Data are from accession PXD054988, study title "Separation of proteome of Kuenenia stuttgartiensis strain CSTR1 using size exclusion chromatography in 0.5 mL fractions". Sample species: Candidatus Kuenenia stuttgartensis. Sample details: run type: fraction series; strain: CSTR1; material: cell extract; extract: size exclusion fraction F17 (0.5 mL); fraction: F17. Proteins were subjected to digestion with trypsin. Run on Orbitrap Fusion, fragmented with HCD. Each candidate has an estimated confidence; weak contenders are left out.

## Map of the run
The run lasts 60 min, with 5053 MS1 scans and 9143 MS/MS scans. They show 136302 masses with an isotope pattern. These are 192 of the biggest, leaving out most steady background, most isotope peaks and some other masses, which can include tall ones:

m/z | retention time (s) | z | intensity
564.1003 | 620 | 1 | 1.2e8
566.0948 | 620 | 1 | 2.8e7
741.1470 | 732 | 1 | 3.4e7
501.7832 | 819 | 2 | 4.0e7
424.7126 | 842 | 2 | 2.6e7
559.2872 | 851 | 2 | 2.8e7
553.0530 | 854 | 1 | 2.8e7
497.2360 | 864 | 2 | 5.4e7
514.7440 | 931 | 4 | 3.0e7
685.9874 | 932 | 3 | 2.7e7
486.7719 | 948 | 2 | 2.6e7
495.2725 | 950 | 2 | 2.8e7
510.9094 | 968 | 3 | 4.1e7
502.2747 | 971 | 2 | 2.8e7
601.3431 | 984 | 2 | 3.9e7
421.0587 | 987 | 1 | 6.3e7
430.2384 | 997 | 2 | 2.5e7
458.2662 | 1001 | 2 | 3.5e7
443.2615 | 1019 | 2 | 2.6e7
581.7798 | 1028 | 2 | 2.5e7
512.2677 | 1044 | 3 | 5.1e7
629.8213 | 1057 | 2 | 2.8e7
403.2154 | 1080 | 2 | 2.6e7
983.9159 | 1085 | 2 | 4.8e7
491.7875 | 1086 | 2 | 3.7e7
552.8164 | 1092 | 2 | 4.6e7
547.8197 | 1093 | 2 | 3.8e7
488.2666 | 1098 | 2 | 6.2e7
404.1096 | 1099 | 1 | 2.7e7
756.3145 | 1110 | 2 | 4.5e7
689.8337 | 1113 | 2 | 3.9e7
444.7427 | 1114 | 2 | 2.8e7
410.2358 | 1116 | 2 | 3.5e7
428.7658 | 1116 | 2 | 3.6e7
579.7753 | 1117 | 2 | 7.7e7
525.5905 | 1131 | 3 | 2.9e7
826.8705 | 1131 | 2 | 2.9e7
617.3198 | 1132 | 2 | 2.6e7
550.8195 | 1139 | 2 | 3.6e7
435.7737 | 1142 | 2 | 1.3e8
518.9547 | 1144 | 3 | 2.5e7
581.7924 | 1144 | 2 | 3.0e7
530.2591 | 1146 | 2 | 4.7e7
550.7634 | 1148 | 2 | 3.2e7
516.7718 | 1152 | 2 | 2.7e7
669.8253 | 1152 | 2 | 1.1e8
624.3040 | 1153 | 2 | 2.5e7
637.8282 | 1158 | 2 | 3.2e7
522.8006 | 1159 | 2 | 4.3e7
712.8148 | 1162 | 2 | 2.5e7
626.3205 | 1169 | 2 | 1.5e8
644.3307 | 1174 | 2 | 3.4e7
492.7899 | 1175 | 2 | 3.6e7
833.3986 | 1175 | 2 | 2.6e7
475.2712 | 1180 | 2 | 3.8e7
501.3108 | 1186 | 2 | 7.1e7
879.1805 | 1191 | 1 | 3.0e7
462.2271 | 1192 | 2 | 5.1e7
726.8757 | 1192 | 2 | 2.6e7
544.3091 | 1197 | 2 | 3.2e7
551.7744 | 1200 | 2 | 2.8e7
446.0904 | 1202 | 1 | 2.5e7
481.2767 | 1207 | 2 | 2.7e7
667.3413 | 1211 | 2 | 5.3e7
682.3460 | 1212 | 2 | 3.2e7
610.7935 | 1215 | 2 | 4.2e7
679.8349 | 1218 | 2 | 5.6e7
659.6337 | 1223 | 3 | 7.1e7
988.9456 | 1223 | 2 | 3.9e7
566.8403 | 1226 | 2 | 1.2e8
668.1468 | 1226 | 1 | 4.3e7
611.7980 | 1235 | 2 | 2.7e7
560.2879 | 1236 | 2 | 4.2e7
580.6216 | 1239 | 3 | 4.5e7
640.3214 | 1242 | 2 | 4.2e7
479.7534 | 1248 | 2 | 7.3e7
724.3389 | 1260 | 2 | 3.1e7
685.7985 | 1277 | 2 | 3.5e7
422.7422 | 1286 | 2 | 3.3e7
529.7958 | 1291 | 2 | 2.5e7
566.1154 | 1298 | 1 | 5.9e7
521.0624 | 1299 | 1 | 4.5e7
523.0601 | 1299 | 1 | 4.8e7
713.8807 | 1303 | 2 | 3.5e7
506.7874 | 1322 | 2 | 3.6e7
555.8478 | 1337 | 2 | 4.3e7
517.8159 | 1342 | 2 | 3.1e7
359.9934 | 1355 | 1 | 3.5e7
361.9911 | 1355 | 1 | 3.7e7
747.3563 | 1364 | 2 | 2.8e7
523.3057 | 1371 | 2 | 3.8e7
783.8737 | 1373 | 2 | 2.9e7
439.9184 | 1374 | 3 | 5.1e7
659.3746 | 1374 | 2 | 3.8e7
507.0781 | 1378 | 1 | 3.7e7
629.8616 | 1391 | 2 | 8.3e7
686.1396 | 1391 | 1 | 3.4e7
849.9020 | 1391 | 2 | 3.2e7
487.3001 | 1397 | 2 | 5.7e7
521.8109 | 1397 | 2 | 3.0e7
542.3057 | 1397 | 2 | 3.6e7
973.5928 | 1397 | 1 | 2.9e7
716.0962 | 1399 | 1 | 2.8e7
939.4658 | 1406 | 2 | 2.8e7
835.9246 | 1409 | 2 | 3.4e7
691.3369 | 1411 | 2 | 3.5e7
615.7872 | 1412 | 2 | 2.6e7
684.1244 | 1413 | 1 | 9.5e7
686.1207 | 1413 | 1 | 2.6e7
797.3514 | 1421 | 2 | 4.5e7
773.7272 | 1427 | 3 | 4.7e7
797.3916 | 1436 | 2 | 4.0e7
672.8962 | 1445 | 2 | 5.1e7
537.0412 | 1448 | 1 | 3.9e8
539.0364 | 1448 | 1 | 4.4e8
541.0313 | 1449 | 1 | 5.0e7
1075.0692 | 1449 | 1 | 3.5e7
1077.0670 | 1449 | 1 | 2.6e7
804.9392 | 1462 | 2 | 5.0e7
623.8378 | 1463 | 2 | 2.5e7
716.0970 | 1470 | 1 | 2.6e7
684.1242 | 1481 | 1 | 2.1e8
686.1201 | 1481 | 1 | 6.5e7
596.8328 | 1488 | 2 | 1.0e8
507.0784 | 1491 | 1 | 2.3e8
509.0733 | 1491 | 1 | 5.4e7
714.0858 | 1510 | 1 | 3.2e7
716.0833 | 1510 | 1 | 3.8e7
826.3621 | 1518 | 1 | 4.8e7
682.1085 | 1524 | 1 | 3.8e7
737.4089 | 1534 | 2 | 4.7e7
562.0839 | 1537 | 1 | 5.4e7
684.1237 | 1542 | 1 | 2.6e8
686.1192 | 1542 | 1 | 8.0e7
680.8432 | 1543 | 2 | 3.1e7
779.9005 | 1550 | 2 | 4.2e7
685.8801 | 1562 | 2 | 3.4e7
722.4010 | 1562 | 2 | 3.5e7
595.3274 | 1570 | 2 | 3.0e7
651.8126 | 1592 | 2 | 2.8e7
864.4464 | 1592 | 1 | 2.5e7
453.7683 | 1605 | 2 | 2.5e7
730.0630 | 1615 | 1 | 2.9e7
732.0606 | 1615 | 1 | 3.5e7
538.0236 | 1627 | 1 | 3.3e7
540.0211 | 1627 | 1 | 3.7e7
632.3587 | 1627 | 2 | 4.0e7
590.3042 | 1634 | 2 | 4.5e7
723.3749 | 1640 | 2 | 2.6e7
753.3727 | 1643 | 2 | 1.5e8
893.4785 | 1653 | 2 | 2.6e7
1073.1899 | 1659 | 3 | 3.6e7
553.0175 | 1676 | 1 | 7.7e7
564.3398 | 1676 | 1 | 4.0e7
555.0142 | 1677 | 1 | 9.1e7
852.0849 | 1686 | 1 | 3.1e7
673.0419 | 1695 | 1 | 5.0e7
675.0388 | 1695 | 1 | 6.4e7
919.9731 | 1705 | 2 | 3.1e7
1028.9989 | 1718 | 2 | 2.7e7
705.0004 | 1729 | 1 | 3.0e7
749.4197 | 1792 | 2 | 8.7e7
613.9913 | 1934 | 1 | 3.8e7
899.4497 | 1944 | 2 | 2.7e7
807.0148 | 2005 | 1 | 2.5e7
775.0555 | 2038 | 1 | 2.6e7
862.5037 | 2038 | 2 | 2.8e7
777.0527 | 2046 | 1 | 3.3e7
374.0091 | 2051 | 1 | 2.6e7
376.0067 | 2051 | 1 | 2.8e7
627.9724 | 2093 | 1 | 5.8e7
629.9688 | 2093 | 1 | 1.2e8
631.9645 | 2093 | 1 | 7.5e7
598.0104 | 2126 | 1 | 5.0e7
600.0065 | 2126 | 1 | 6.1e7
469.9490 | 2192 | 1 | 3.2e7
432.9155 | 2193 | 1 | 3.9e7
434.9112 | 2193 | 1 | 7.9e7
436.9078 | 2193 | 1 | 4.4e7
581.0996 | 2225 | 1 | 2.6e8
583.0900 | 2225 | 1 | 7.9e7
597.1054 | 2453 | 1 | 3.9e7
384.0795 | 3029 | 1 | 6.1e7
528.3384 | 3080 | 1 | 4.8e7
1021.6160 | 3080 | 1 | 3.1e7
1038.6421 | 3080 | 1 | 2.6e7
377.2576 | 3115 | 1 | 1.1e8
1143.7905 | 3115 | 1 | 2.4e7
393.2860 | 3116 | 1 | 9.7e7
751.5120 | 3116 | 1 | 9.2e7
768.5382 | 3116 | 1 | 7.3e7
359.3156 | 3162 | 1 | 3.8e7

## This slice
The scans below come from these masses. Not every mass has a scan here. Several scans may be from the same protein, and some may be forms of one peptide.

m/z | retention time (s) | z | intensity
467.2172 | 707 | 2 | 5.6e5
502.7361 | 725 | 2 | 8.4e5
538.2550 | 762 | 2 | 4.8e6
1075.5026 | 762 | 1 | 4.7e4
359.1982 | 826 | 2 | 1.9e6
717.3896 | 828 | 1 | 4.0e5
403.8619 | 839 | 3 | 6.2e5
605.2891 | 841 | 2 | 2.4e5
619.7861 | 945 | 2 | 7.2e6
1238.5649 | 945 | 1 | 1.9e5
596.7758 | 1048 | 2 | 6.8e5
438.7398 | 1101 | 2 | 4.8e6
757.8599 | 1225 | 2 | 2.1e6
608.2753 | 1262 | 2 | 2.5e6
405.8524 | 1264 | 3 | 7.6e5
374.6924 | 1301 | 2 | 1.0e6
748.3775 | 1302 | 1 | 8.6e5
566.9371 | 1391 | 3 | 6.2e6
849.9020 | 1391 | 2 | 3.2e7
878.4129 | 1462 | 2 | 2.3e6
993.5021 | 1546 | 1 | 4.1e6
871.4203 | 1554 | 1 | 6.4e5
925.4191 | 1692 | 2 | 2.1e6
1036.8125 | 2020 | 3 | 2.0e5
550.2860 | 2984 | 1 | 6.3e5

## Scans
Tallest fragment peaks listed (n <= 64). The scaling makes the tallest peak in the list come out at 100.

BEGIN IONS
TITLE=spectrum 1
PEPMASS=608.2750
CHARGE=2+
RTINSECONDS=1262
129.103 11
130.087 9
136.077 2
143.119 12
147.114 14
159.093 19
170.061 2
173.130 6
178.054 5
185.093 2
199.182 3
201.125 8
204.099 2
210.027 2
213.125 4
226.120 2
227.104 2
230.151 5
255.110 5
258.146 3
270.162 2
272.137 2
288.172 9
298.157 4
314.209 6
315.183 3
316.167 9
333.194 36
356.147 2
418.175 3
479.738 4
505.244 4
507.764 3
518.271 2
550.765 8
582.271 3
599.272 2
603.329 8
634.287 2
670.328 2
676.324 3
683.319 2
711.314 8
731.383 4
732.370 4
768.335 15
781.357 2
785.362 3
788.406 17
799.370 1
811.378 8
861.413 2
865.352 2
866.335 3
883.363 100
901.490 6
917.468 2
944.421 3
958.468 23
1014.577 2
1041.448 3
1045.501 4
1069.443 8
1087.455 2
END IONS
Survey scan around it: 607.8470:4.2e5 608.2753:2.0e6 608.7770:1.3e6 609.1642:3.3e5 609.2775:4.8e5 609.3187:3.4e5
Peak annotations: 147.114 (y1 +K), 333.194 (y2 +W), 505.244 (y4 +GD), 634.287 (y5 +E), 781.357 (y6 +F), 944.421 (y7 +Y), 550.765 (y8(2+) +R), 272.137 (b2 +DR), 582.271 (b4 +YF), 711.314 (b5 +E), 768.335 (b6 +G), 883.363 (b7 +D), 1069.443 (b8 +W), 129.103 (y1-H2O), 130.087 (y1-NH3), 315.183 (y2-H2O), 316.167 (y2-NH3), 255.110 (b2-NH3), 418.175 (b3-NH3), 865.352 (b7-H2O), 866.335 (b7-NH3), 683.319 (a5), 1041.448 (a8), 599.272 (prec-H2O(2+)), 136.077 (Y immonium), 159.093 (W immonium)
First choice: DRYFEGDWK (confidence 0.99)

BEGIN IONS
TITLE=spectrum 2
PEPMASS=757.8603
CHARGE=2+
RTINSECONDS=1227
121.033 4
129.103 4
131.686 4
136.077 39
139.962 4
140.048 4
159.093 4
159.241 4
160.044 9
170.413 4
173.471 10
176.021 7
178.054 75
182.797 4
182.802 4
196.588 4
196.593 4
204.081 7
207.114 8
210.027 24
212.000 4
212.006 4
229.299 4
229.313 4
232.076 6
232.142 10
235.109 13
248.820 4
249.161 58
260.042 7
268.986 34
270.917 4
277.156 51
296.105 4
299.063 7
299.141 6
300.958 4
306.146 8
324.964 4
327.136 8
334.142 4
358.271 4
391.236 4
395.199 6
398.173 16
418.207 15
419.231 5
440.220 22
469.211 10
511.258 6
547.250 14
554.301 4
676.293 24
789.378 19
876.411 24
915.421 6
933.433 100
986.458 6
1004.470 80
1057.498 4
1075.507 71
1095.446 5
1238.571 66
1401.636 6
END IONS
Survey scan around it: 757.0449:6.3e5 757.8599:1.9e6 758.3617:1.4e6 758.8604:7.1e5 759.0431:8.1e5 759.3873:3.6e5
Peak annotations: 232.142 (y2 +GR), 418.207 (y4 +GE), 547.250 (y5 +E), 676.293 (y6 +E), 789.378 (y7 +I), 876.411 (y8 +S), 933.433 (y9 +G), 1004.470 (y10 +A), 1075.507 (y11 +A), 1238.571 (y12 +Y), 1401.636 (y13 +Y), 277.156 (b2 +IY), 440.220 (b3 +Y), 511.258 (b4 +A), 915.421 (y9-H2O), 986.458 (y10-H2O), 1057.498 (y11-H2O), 249.161 (a2), 207.114 (internal YA-CO), 235.109 (internal YA), 299.141 (internal YY-CO), 306.146 (internal YAA), 327.136 (internal YY), 398.173 (internal YYA), 469.211 (internal YYAA), 136.077 (Y immonium)
First choice: IYYAAGSIEEGEGR (confidence 0.99)

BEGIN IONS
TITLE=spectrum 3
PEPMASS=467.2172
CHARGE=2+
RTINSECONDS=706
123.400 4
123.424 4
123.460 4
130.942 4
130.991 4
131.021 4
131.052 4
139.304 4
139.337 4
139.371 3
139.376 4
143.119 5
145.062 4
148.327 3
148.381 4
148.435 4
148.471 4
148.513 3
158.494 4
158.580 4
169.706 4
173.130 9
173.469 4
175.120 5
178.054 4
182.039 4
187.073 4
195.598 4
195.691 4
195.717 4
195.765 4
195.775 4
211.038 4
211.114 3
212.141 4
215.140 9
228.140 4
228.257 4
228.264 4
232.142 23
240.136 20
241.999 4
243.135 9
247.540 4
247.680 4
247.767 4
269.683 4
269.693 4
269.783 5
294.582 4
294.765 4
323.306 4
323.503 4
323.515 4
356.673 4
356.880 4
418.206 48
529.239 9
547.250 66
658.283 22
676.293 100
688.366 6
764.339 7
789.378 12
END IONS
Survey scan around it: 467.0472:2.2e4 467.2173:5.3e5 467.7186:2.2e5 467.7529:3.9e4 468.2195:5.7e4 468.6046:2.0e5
Compared with scan 2, the neutral mass is about 581.29 Da lighter. The peaks in common include scan 2's y2, y4, y5, y6 and y7.
Peak annotations: 175.120 (y1 +R), 232.142 (y2 +G), 418.206 (y4 +GE), 547.250 (y5 +E), 676.293 (y6 +E), 789.378 (y7 +I), 145.062 (b2 +GS), 529.239 (y5-H2O), 658.283 (y6-H2O), 240.136 (b3-H2O), 187.073 (internal EG), 215.140 (internal IE-CO), 243.135 (internal IE)
First choice: GSIEEGEGR (confidence 0.99)

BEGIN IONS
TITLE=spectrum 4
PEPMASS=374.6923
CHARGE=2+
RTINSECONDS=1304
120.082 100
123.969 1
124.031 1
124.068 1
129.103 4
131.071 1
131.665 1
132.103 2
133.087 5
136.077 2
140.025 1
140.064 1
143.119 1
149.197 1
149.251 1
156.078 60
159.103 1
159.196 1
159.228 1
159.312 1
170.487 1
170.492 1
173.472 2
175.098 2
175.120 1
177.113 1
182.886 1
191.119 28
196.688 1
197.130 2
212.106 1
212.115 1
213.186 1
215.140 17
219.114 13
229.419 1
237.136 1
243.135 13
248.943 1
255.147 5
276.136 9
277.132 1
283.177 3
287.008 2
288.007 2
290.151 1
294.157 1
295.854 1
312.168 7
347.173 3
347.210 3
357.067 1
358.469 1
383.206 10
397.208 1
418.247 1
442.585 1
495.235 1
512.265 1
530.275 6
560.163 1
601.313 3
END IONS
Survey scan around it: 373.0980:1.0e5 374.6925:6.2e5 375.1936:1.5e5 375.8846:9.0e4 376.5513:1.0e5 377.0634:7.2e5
Peak annotations: 156.078 (y1 +H), 255.147 (y2 +V), 312.168 (y3 +G), 383.206 (y4 +A), 530.275 (y5 +F), 601.313 (y6 +A), 219.114 (b2 +FA), 237.136 (y2-H2O), 294.157 (y3-H2O), 191.119 (a2), 276.136 (internal FAG), 290.151 (internal AFA), 347.173 (internal AFAG), 120.082 (F immonium)
First choice: FAFAGVH (confidence 0.99)

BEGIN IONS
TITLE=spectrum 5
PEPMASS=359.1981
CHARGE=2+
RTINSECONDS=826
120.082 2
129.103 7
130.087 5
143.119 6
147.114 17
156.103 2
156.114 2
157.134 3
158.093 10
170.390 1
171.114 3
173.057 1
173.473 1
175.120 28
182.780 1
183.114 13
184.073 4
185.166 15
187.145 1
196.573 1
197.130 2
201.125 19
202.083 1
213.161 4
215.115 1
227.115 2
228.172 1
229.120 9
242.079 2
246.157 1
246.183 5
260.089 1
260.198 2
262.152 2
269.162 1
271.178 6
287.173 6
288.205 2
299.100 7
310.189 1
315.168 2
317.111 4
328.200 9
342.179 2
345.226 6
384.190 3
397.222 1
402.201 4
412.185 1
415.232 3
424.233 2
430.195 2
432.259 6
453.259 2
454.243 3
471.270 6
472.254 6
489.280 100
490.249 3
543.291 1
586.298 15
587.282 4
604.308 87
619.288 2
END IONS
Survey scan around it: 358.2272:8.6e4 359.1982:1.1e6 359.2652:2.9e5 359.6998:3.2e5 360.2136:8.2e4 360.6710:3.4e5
Peak annotations: 175.120 (y1 +R), 288.205 (y2 +L), 345.226 (y3 +G), 432.259 (y4 +S), 489.280 (y5 +G), 604.308 (y6 +D), 229.120 (b2 +ID), 430.195 (b5 +GSG), 158.093 (y1-NH3), 271.178 (y2-NH3), 328.200 (y3-NH3), 415.232 (y4-NH3), 471.270 (y5-H2O), 472.254 (y5-NH3), 586.298 (y6-H2O), 587.282 (y6-NH3), 412.185 (b5-H2O), 201.125 (a2), 402.201 (a5), 143.119 (internal GL-CO), 171.114 (internal GL), 173.057 (internal DG), 184.073 (internal GSG-H2O), 202.083 (internal GSG), 242.079 (internal DGS-H2O), 260.089 (internal DGS), 315.168 (internal GSGL), 317.111 (internal DGSG)
First choice: IDGSGLR (confidence 0.99)

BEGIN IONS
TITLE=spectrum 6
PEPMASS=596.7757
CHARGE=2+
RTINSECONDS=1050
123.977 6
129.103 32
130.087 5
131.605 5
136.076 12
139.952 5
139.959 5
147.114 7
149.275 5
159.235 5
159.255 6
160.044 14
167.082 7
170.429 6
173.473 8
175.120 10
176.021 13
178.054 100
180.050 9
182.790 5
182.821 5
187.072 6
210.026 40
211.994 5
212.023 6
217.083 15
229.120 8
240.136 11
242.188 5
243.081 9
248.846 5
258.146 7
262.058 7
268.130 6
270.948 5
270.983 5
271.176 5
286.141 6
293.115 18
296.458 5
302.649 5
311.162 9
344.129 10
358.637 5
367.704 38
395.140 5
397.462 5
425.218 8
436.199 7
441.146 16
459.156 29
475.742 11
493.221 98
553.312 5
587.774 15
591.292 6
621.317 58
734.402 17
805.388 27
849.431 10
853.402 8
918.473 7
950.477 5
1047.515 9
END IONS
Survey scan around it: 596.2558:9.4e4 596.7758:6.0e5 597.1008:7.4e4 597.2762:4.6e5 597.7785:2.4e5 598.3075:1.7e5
Peak annotations: 175.120 (y1 +R), 436.199 (y3 +TC[Carbamidomethyl]), 493.221 (y4 +G), 621.317 (y5 +K), 311.162 (y5(2+)), 734.402 (y6 +L), 367.704 (y6(2+)), 849.431 (y7 +D), 425.218 (y7(2+)), 950.477 (y8 +T), 475.742 (y8(2+)), 243.081 (b2 +[Gln->pyro-Glu]-QM), 344.129 (b3 +T), 459.156 (b4 +D), 302.649 (y5-NH3(2+)), 441.146 (b4-H2O), 587.774 (prec-H2O(2+)), 217.083 (internal TD), 229.120 (internal DL), 242.188 (internal LK)
First choice: [Gln->pyro-Glu]-QMTDLKGTC[Carbamidomethyl]R (confidence 0.99)

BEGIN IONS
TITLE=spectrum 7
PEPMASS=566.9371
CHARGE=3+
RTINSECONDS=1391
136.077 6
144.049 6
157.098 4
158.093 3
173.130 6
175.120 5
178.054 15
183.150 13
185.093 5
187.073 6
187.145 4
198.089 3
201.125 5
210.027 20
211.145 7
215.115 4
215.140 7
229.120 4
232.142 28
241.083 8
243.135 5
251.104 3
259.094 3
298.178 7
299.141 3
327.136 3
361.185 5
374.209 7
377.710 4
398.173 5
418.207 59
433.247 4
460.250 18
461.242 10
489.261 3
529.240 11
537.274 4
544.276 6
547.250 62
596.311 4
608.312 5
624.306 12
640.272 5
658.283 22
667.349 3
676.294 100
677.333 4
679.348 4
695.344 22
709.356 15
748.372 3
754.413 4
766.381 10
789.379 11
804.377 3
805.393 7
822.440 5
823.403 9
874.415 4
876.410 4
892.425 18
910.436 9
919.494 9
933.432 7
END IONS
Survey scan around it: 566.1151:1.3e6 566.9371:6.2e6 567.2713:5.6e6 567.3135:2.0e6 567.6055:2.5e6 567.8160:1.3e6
Compared with scan 2, the neutral mass is about 184.08 Da heavier. The peaks in common include that scan's y2, y4, y5, y6, y7, y8 and y9. Shifted by that mass: that scan's b2 to 461.242 (b4 here), b3 to 624.306 (b5 here), b4 to 695.344 (b6 here).
Peak annotations: 175.120 (y1 +R), 232.142 (y2 +G), 361.185 (y3 +E), 418.207 (y4 +G), 547.250 (y5 +E), 676.294 (y6 +E), 789.379 (y7 +I), 876.410 (y8 +S), 933.432 (y9 +G), 185.093 (b2 +SP), 298.178 (b3 +I), 461.242 (b4 +Y), 624.306 (b5 +Y), 695.344 (b6 +A), 766.381 (b7 +A), 823.403 (b8 +G), 910.436 (b9 +S), 158.093 (y1-NH3), 215.115 (y2-NH3), 529.240 (y5-H2O), 658.283 (y6-H2O), 677.333 (b6-H2O), 748.372 (b7-H2O), 805.393 (b8-H2O), 892.425 (b9-H2O), 157.098 (a2), 433.247 (a4), 596.311 (a5), 667.349 (a6), 173.130 (internal SI-CO), 183.150 (internal PI-CO), 187.073 (internal EG), 201.125 (internal SI), 211.145 (internal PI), 215.140 (internal IE-CO), 241.083 (internal EE-H2O), 243.135 (internal IE), 259.094 (internal EE), 299.141 (internal YY-CO), 327.136 (internal YY), 374.209 (internal PIY), 398.173 (internal YYA), 537.274 (internal PIYY), 608.312 (internal PIYYA), 679.348 (internal PIYYAA), 136.077 (Y immonium)
First choice: SPIYYAAGSIEEGEGR (confidence 0.99)

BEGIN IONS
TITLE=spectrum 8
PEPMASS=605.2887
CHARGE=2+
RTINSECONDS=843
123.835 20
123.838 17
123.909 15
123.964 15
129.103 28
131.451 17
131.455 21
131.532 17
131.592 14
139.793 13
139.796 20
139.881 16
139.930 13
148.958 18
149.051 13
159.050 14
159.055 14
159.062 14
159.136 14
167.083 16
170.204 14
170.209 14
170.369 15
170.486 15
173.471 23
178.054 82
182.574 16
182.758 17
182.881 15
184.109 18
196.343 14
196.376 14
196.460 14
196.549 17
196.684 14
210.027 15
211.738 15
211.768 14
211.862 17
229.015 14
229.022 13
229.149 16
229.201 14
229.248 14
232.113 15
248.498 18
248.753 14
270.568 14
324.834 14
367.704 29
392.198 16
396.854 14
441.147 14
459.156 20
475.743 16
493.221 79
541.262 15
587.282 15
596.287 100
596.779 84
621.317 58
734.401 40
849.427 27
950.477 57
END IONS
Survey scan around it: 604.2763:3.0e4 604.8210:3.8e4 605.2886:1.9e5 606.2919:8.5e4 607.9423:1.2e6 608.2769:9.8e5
Against scan 6, this peptide measures about 17.03 Da heavier. The peaks in common include scan 6's y4, y5, y6, y6(2+), y7, y8 and y8(2+).
Peak annotations: 493.221 (y4), 621.317 (y5 +K), 734.401 (y6 +L), 367.704 (y6(2+)), 849.427 (y7 +D), 950.477 (y8 +T), 475.743 (y8(2+)), 541.262 (y9(2+) +M), 459.156 (b4-NH3), 232.113 (a2), 596.287 (prec-H2O(2+)), 596.779 (prec-NH3(2+))
First choice: QMTDLKGTC[Carbamidomethyl]R (confidence 0.99)

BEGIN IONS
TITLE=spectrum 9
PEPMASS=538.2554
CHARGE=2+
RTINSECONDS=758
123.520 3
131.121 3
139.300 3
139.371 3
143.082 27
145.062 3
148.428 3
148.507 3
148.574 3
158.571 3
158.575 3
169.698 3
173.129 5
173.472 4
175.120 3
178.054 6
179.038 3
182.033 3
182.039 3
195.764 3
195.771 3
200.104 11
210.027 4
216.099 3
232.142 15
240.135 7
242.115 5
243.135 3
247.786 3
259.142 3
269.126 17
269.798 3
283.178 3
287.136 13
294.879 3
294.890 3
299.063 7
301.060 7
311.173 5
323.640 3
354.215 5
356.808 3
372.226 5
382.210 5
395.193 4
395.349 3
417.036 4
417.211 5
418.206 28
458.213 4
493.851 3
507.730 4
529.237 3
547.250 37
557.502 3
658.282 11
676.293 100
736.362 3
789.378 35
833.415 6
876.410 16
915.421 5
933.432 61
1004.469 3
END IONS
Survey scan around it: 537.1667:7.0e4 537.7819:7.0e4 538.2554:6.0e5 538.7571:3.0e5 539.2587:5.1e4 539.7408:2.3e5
Relative to scan 3, this peptide measures about 142.08 Da heavier. Shared peaks include that scan's y1, y2, y4, y5, y6 and y7. Moved by the same mass: scan 3's b2 to 287.136 (b4 here).
Peak annotations: 175.120 (y1 +R), 232.142 (y2 +G), 418.206 (y4 +GE), 547.250 (y5 +E), 676.293 (y6 +E), 789.378 (y7 +I), 395.193 (y7(2+)), 876.410 (y8 +S), 933.432 (y9 +G), 1004.469 (y10 +A), 143.082 (b2 +AA), 200.104 (b3 +G), 287.136 (b4 +S), 529.237 (y5-H2O), 658.282 (y6-H2O), 915.421 (y9-H2O), 458.213 (y9-H2O(2+)), 269.126 (b4-H2O), 382.210 (b5-H2O), 259.142 (a4), 145.062 (internal GS), 216.099 (internal AGS), 243.135 (internal IE)
First choice: AAGSIEEGEGR (confidence 0.99)

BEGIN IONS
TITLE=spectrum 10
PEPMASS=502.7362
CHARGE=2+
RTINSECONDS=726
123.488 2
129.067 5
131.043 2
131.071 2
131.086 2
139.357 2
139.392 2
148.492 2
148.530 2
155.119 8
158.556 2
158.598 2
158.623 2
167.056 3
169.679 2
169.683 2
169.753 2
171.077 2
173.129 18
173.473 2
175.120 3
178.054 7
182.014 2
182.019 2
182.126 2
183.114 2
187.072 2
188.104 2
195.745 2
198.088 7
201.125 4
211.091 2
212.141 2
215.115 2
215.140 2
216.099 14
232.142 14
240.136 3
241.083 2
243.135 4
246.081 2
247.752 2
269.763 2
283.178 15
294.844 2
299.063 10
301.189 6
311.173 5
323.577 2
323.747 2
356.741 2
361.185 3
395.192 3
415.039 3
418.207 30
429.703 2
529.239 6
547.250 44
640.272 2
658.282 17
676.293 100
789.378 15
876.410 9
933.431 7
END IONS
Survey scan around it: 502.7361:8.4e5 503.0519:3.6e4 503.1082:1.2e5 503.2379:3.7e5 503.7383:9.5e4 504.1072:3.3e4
Against scan 3, the neutral mass is about 71.04 Da heavier. Recurring here: that scan's y1, y2, y4, y5, y6 and y7. Moved by the same mass: scan 3's b2 to 216.099 (b3 here).
Peak annotations: 175.120 (y1 +R), 232.142 (y2 +G), 361.185 (y3 +E), 418.207 (y4 +G), 547.250 (y5 +E), 676.293 (y6 +E), 789.378 (y7 +I), 395.192 (y7(2+)), 876.410 (y8 +S), 933.431 (y9 +G), 129.067 (b2 +AG), 216.099 (b3 +S), 215.115 (y2-NH3), 529.239 (y5-H2O), 658.282 (y6-H2O), 429.703 (y8-H2O(2+)), 198.088 (b3-H2O), 311.173 (b4-H2O), 188.104 (a3), 173.129 (internal SI-CO), 183.114 (internal SI-H2O), 187.072 (internal EG), 201.125 (internal SI), 215.140 (internal IE-CO), 243.135 (internal IE)
First choice: AGSIEEGEGR (confidence 0.99)

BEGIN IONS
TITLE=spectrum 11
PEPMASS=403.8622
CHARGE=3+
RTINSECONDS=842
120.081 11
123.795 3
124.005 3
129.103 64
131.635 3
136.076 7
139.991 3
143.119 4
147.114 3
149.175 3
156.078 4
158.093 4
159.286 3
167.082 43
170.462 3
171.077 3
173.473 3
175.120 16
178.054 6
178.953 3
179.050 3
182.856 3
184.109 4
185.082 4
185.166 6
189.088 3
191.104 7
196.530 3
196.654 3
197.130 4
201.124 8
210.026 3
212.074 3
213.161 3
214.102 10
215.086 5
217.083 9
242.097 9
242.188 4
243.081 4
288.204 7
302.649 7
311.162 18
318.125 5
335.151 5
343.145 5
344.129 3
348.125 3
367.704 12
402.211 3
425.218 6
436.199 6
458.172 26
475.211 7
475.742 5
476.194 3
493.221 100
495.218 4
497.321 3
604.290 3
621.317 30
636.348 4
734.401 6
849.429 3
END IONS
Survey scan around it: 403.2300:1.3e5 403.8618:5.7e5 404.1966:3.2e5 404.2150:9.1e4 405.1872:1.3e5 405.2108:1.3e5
The same neutral mass as scan 8, in a different charge state and at about the same time. Shared peaks include that scan's y4, y5, y6, y6(2+), y7 and y8(2+).
Peak annotations: 175.120 (y1 +R), 335.151 (y2 +C[Carbamidomethyl]), 436.199 (y3 +T), 493.221 (y4 +G), 621.317 (y5 +K), 311.162 (y5(2+)), 734.401 (y6 +L), 367.704 (y6(2+)), 849.429 (y7 +D), 425.218 (y7(2+)), 475.742 (y8(2+) +T), 158.093 (y1-NH3), 318.125 (y2-NH3), 475.211 (y4-H2O), 476.194 (y4-NH3), 604.290 (y5-NH3), 302.649 (y5-NH3(2+)), 242.097 (b2-H2O), 243.081 (b2-NH3), 343.145 (b3-H2O), 344.129 (b3-NH3), 458.172 (b4-H2O), 189.088 (internal TD-CO), 217.083 (internal TD), 242.188 (internal LK), 348.125 (internal MTD)
First choice: QMTDLKGTC[Carbamidomethyl]R (confidence 0.99)

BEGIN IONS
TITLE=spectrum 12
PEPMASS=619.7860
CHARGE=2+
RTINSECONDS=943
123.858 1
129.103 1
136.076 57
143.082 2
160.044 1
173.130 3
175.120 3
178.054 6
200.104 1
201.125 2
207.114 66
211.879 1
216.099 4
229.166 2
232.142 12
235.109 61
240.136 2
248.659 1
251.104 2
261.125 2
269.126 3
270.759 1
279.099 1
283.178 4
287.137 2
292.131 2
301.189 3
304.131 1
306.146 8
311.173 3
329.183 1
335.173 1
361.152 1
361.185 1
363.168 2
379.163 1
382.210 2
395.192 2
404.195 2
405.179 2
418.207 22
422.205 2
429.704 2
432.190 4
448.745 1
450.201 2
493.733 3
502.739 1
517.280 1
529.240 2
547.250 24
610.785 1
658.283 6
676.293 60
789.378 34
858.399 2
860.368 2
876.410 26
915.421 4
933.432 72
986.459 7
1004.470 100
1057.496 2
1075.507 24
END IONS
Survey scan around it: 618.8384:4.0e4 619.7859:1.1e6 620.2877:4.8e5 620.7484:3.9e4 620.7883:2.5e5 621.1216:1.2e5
Compared with scan 9, the neutral mass is about 163.06 Da heavier. Shared peaks include scan 9's y4, y5, y6, y7, y7(2+), y8, y9 and y10. Shifted by that mass: that scan's b2 to 306.146 (b3 here), b3 to 363.168 (b4 here), b4 to 450.201 (b5 here).
Peak annotations: 175.120 (y1 +R), 232.142 (y2 +G), 361.185 (y3 +E), 418.207 (y4 +G), 547.250 (y5 +E), 676.293 (y6 +E), 789.378 (y7 +I), 395.192 (y7(2+)), 876.410 (y8 +S), 933.432 (y9 +G), 1004.470 (y10 +A), 502.739 (y10(2+)), 1075.507 (y11 +A), 235.109 (b2 +YA), 306.146 (b3 +A), 363.168 (b4 +G), 450.201 (b5 +S), 529.240 (y5-H2O), 658.283 (y6-H2O), 858.399 (y8-H2O), 429.704 (y8-H2O(2+)), 915.421 (y9-H2O), 986.459 (y10-H2O), 493.733 (y10-H2O(2+)), 1057.496 (y11-H2O), 432.190 (b5-H2O), 207.114 (a2), 335.173 (a4), 422.205 (a5), 610.785 (prec-H2O(2+)), 143.082 (internal AA), 173.130 (internal SI-CO), 200.104 (internal AAG), 201.125 (internal SI), 216.099 (internal AGS), 287.137 (internal AAGS), 329.183 (internal AGSI), 136.076 (Y immonium)
First choice: YAAGSIEEGEGR (confidence 0.99)

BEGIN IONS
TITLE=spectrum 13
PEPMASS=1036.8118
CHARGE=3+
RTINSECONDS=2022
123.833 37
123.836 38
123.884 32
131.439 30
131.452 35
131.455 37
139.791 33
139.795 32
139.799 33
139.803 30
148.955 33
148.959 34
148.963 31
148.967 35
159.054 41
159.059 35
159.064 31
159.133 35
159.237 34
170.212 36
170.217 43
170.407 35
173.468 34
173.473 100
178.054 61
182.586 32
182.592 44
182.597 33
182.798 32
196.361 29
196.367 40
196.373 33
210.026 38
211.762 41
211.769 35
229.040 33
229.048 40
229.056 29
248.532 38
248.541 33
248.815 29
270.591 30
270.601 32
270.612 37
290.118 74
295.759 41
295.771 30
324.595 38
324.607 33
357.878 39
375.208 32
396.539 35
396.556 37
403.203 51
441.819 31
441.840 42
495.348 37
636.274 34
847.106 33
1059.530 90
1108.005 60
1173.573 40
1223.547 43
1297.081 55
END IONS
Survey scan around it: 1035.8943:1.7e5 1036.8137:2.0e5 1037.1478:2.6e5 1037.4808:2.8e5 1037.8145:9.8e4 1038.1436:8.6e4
Peak annotations: 1059.530 (y8), 1173.573 (y9 +N), 1108.005 (y18(2+)), 1223.547 (y21(2+) +SGS), 1297.081 (y22(2+) +F), 290.118 (b3 +TGM), 403.203 (b4 +I), 375.208 (a4)
First choice: TGMIIFSGSPEGVMDEFHNPYAYNLYR (confidence 0.90)

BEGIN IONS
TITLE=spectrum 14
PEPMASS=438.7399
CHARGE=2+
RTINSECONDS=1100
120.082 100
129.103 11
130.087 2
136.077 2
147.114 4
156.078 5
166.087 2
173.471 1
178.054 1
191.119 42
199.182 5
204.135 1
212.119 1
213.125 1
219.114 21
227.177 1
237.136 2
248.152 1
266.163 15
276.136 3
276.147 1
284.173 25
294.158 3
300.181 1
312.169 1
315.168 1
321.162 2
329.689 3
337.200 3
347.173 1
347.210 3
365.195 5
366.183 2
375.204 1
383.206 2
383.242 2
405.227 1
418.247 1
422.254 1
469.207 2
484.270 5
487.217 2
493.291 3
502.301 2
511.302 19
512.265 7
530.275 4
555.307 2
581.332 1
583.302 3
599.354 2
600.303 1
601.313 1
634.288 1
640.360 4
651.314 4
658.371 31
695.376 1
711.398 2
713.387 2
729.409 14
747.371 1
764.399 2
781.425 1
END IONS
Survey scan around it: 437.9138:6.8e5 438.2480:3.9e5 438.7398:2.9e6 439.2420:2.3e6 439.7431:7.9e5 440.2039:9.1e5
Compared with scan 4, the neutral mass is about 128.10 Da heavier. The peaks in common include scan 4's b2. Moved by the same mass: scan 4's y1 to 284.173 (y2 here), y2 to 383.242 (y3 here), y4 to 511.302 (y5 here), y5 to 658.371 (y6 here), y6 to 729.409 (y7 here).
Peak annotations: 147.114 (y1 +K), 284.173 (y2 +H), 383.242 (y3 +V), 511.302 (y5 +AG), 658.371 (y6 +F), 329.689 (y6(2+)), 729.409 (y7 +A), 219.114 (b2 +FA), 366.183 (b3 +F), 129.103 (y1-H2O), 130.087 (y1-NH3), 266.163 (y2-H2O), 422.254 (y4-H2O), 212.119 (y4-NH3(2+)), 191.119 (a2), 237.136 (internal VH), 276.136 (internal FAG), 294.158 (internal GVH), 347.173 (internal AFAG), 365.195 (internal AGVH), 375.204 (internal FAGV), 120.082 (F immonium)
First choice: FAFAGVHK (confidence 0.99)

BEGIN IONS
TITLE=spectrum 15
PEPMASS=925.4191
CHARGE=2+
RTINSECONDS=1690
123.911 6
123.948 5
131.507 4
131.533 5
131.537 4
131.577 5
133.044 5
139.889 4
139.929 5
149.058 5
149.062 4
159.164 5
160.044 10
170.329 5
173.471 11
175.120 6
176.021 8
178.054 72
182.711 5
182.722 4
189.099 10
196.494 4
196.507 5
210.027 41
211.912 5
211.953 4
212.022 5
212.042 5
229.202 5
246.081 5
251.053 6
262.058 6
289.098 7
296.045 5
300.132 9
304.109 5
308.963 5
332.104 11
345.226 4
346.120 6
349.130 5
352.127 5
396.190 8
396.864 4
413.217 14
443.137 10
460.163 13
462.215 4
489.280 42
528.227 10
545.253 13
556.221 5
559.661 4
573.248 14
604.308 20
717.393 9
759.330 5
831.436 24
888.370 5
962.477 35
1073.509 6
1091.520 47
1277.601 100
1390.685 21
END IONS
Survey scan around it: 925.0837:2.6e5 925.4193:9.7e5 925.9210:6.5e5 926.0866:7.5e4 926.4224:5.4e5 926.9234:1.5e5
Relative to scan 5, this peptide measures about 1132.44 Da heavier. The peaks in common include scan 5's y1, y3, y5 and y6.
Peak annotations: 175.120 (y1 +R), 345.226 (y3 +GL), 489.280 (y5 +GS), 604.308 (y6 +D), 717.393 (y7 +I), 831.436 (y8 +N), 962.477 (y9 +M), 1091.520 (y10 +E), 1277.601 (y11 +W), 1390.685 (y12 +I), 332.104 (b4), 460.163 (b5 +Q), 573.248 (b6 +I), 759.330 (b7 +W), 888.370 (b8 +E), 1073.509 (y10-H2O), 443.137 (b5-NH3), 556.221 (b6-NH3), 304.109 (a4), 545.253 (a6), 289.098 (internal C[Carbamidomethyl]Q), 346.120 (internal GC[Carbamidomethyl]Q), 133.044 (C(cam) immonium)
First choice: GGGC[Carbamidomethyl]QIWEMNIDGSGLR (confidence 0.99)

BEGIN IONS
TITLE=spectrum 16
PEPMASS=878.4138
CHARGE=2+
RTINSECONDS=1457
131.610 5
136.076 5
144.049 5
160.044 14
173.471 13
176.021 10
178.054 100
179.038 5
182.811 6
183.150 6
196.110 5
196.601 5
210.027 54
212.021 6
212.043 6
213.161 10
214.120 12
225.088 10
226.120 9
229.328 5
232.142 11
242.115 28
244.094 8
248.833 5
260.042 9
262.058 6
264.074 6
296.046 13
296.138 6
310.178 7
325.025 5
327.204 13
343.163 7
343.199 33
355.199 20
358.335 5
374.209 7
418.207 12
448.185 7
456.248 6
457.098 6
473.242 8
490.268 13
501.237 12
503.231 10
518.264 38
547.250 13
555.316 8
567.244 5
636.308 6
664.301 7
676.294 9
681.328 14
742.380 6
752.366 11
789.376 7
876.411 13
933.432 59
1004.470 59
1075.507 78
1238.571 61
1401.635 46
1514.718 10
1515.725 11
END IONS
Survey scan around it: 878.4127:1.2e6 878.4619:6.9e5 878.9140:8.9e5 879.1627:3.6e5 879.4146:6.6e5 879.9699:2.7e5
Compared with scan 7, the neutral mass is about 57.02 Da heavier. The peaks in common include that scan's y2, y4, y5, y6, y7, y8 and y9. Shifted by that mass: that scan's b2 to 242.115, b3 to 355.199, b4 to 518.264, b5 to 681.328, b6 to 752.366.
Peak annotations: 232.142 (y2 +GR), 418.207 (y4 +GE), 547.250 (y5 +E), 676.294 (y6 +E), 789.376 (y7 +I), 876.411 (y8 +S), 933.432 (y9 +G), 1004.470 (y10 +A), 1075.507 (y11 +A), 1238.571 (y12 +Y), 1401.635 (y13 +Y), 1514.718 (y14 +I), 242.115 (b2 +[Carbamidomethyl]-SP), 355.199 (b3 +I), 518.264 (b4 +Y), 681.328 (b5 +Y), 752.366 (b6 +A), 214.120 (a2), 327.204 (a3), 490.268 (a4), 244.094 (internal GEG), 374.209 (internal PIY), 136.076 (Y immonium), 1515.725 (y14 isotope)
First choice: [Carbamidomethyl]-SPIYYAAGSIEEGEGR (confidence 0.60)

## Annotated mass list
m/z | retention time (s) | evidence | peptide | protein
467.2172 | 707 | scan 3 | GSIEEGEGR | kuste2861
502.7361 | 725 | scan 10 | AGSIEEGEGR | kuste2861
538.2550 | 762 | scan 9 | AAGSIEEGEGR | kuste2861
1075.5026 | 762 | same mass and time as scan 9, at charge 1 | AAGSIEEGEGR | kuste2861
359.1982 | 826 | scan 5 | IDGSGLR | kuste2861
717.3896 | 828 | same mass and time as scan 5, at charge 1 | IDGSGLR | kuste2861
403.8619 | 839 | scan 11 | QMTDLKGTC[Carbamidomethyl]R | kuste2861
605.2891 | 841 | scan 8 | QMTDLKGTC[Carbamidomethyl]R | kuste2861
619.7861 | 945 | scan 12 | YAAGSIEEGEGR | kuste2861
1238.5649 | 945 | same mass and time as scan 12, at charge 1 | YAAGSIEEGEGR | kuste2861
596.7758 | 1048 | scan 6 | [Gln->pyro-Glu]-QMTDLKGTC[Carbamidomethyl]R | kuste2861
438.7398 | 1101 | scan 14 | FAFAGVHK | kuste2861
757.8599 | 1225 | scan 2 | IYYAAGSIEEGEGR | kuste2861
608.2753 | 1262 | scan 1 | DRYFEGDWK | kuste2861
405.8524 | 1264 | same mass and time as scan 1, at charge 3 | DRYFEGDWK | kuste2861
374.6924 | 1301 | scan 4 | FAFAGVH | kuste2861
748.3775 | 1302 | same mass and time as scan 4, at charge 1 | FAFAGVH | kuste2861
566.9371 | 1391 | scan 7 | SPIYYAAGSIEEGEGR | kuste2861
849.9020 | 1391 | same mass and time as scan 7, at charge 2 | SPIYYAAGSIEEGEGR | kuste2861
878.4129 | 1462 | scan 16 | [Carbamidomethyl]-SPIYYAAGSIEEGEGR (uncertain) | kuste2861, if the peptide is right
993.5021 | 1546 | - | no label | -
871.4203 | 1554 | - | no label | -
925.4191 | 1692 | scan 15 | GGGC[Carbamidomethyl]QIWEMNIDGSGLR | kuste2861
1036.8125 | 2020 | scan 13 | TGMIIFSGSPEGVMDEFHNPYAYNLYR | kuste2861
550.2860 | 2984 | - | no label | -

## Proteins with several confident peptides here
- Scans 1, 2, 3, 4, 5, 6, 7, 8, 9, 10, 11, 12, 13, 14 and 15: 13 peptides of Hydrazine synthase subunit alpha (kuste2861, Q1Q0T2, Kuenenia stuttgartiensis). These scans cover residues 118-125, 127-169, 174-182 and 190-216 of its 809 residues. Scan 16 may belong here too.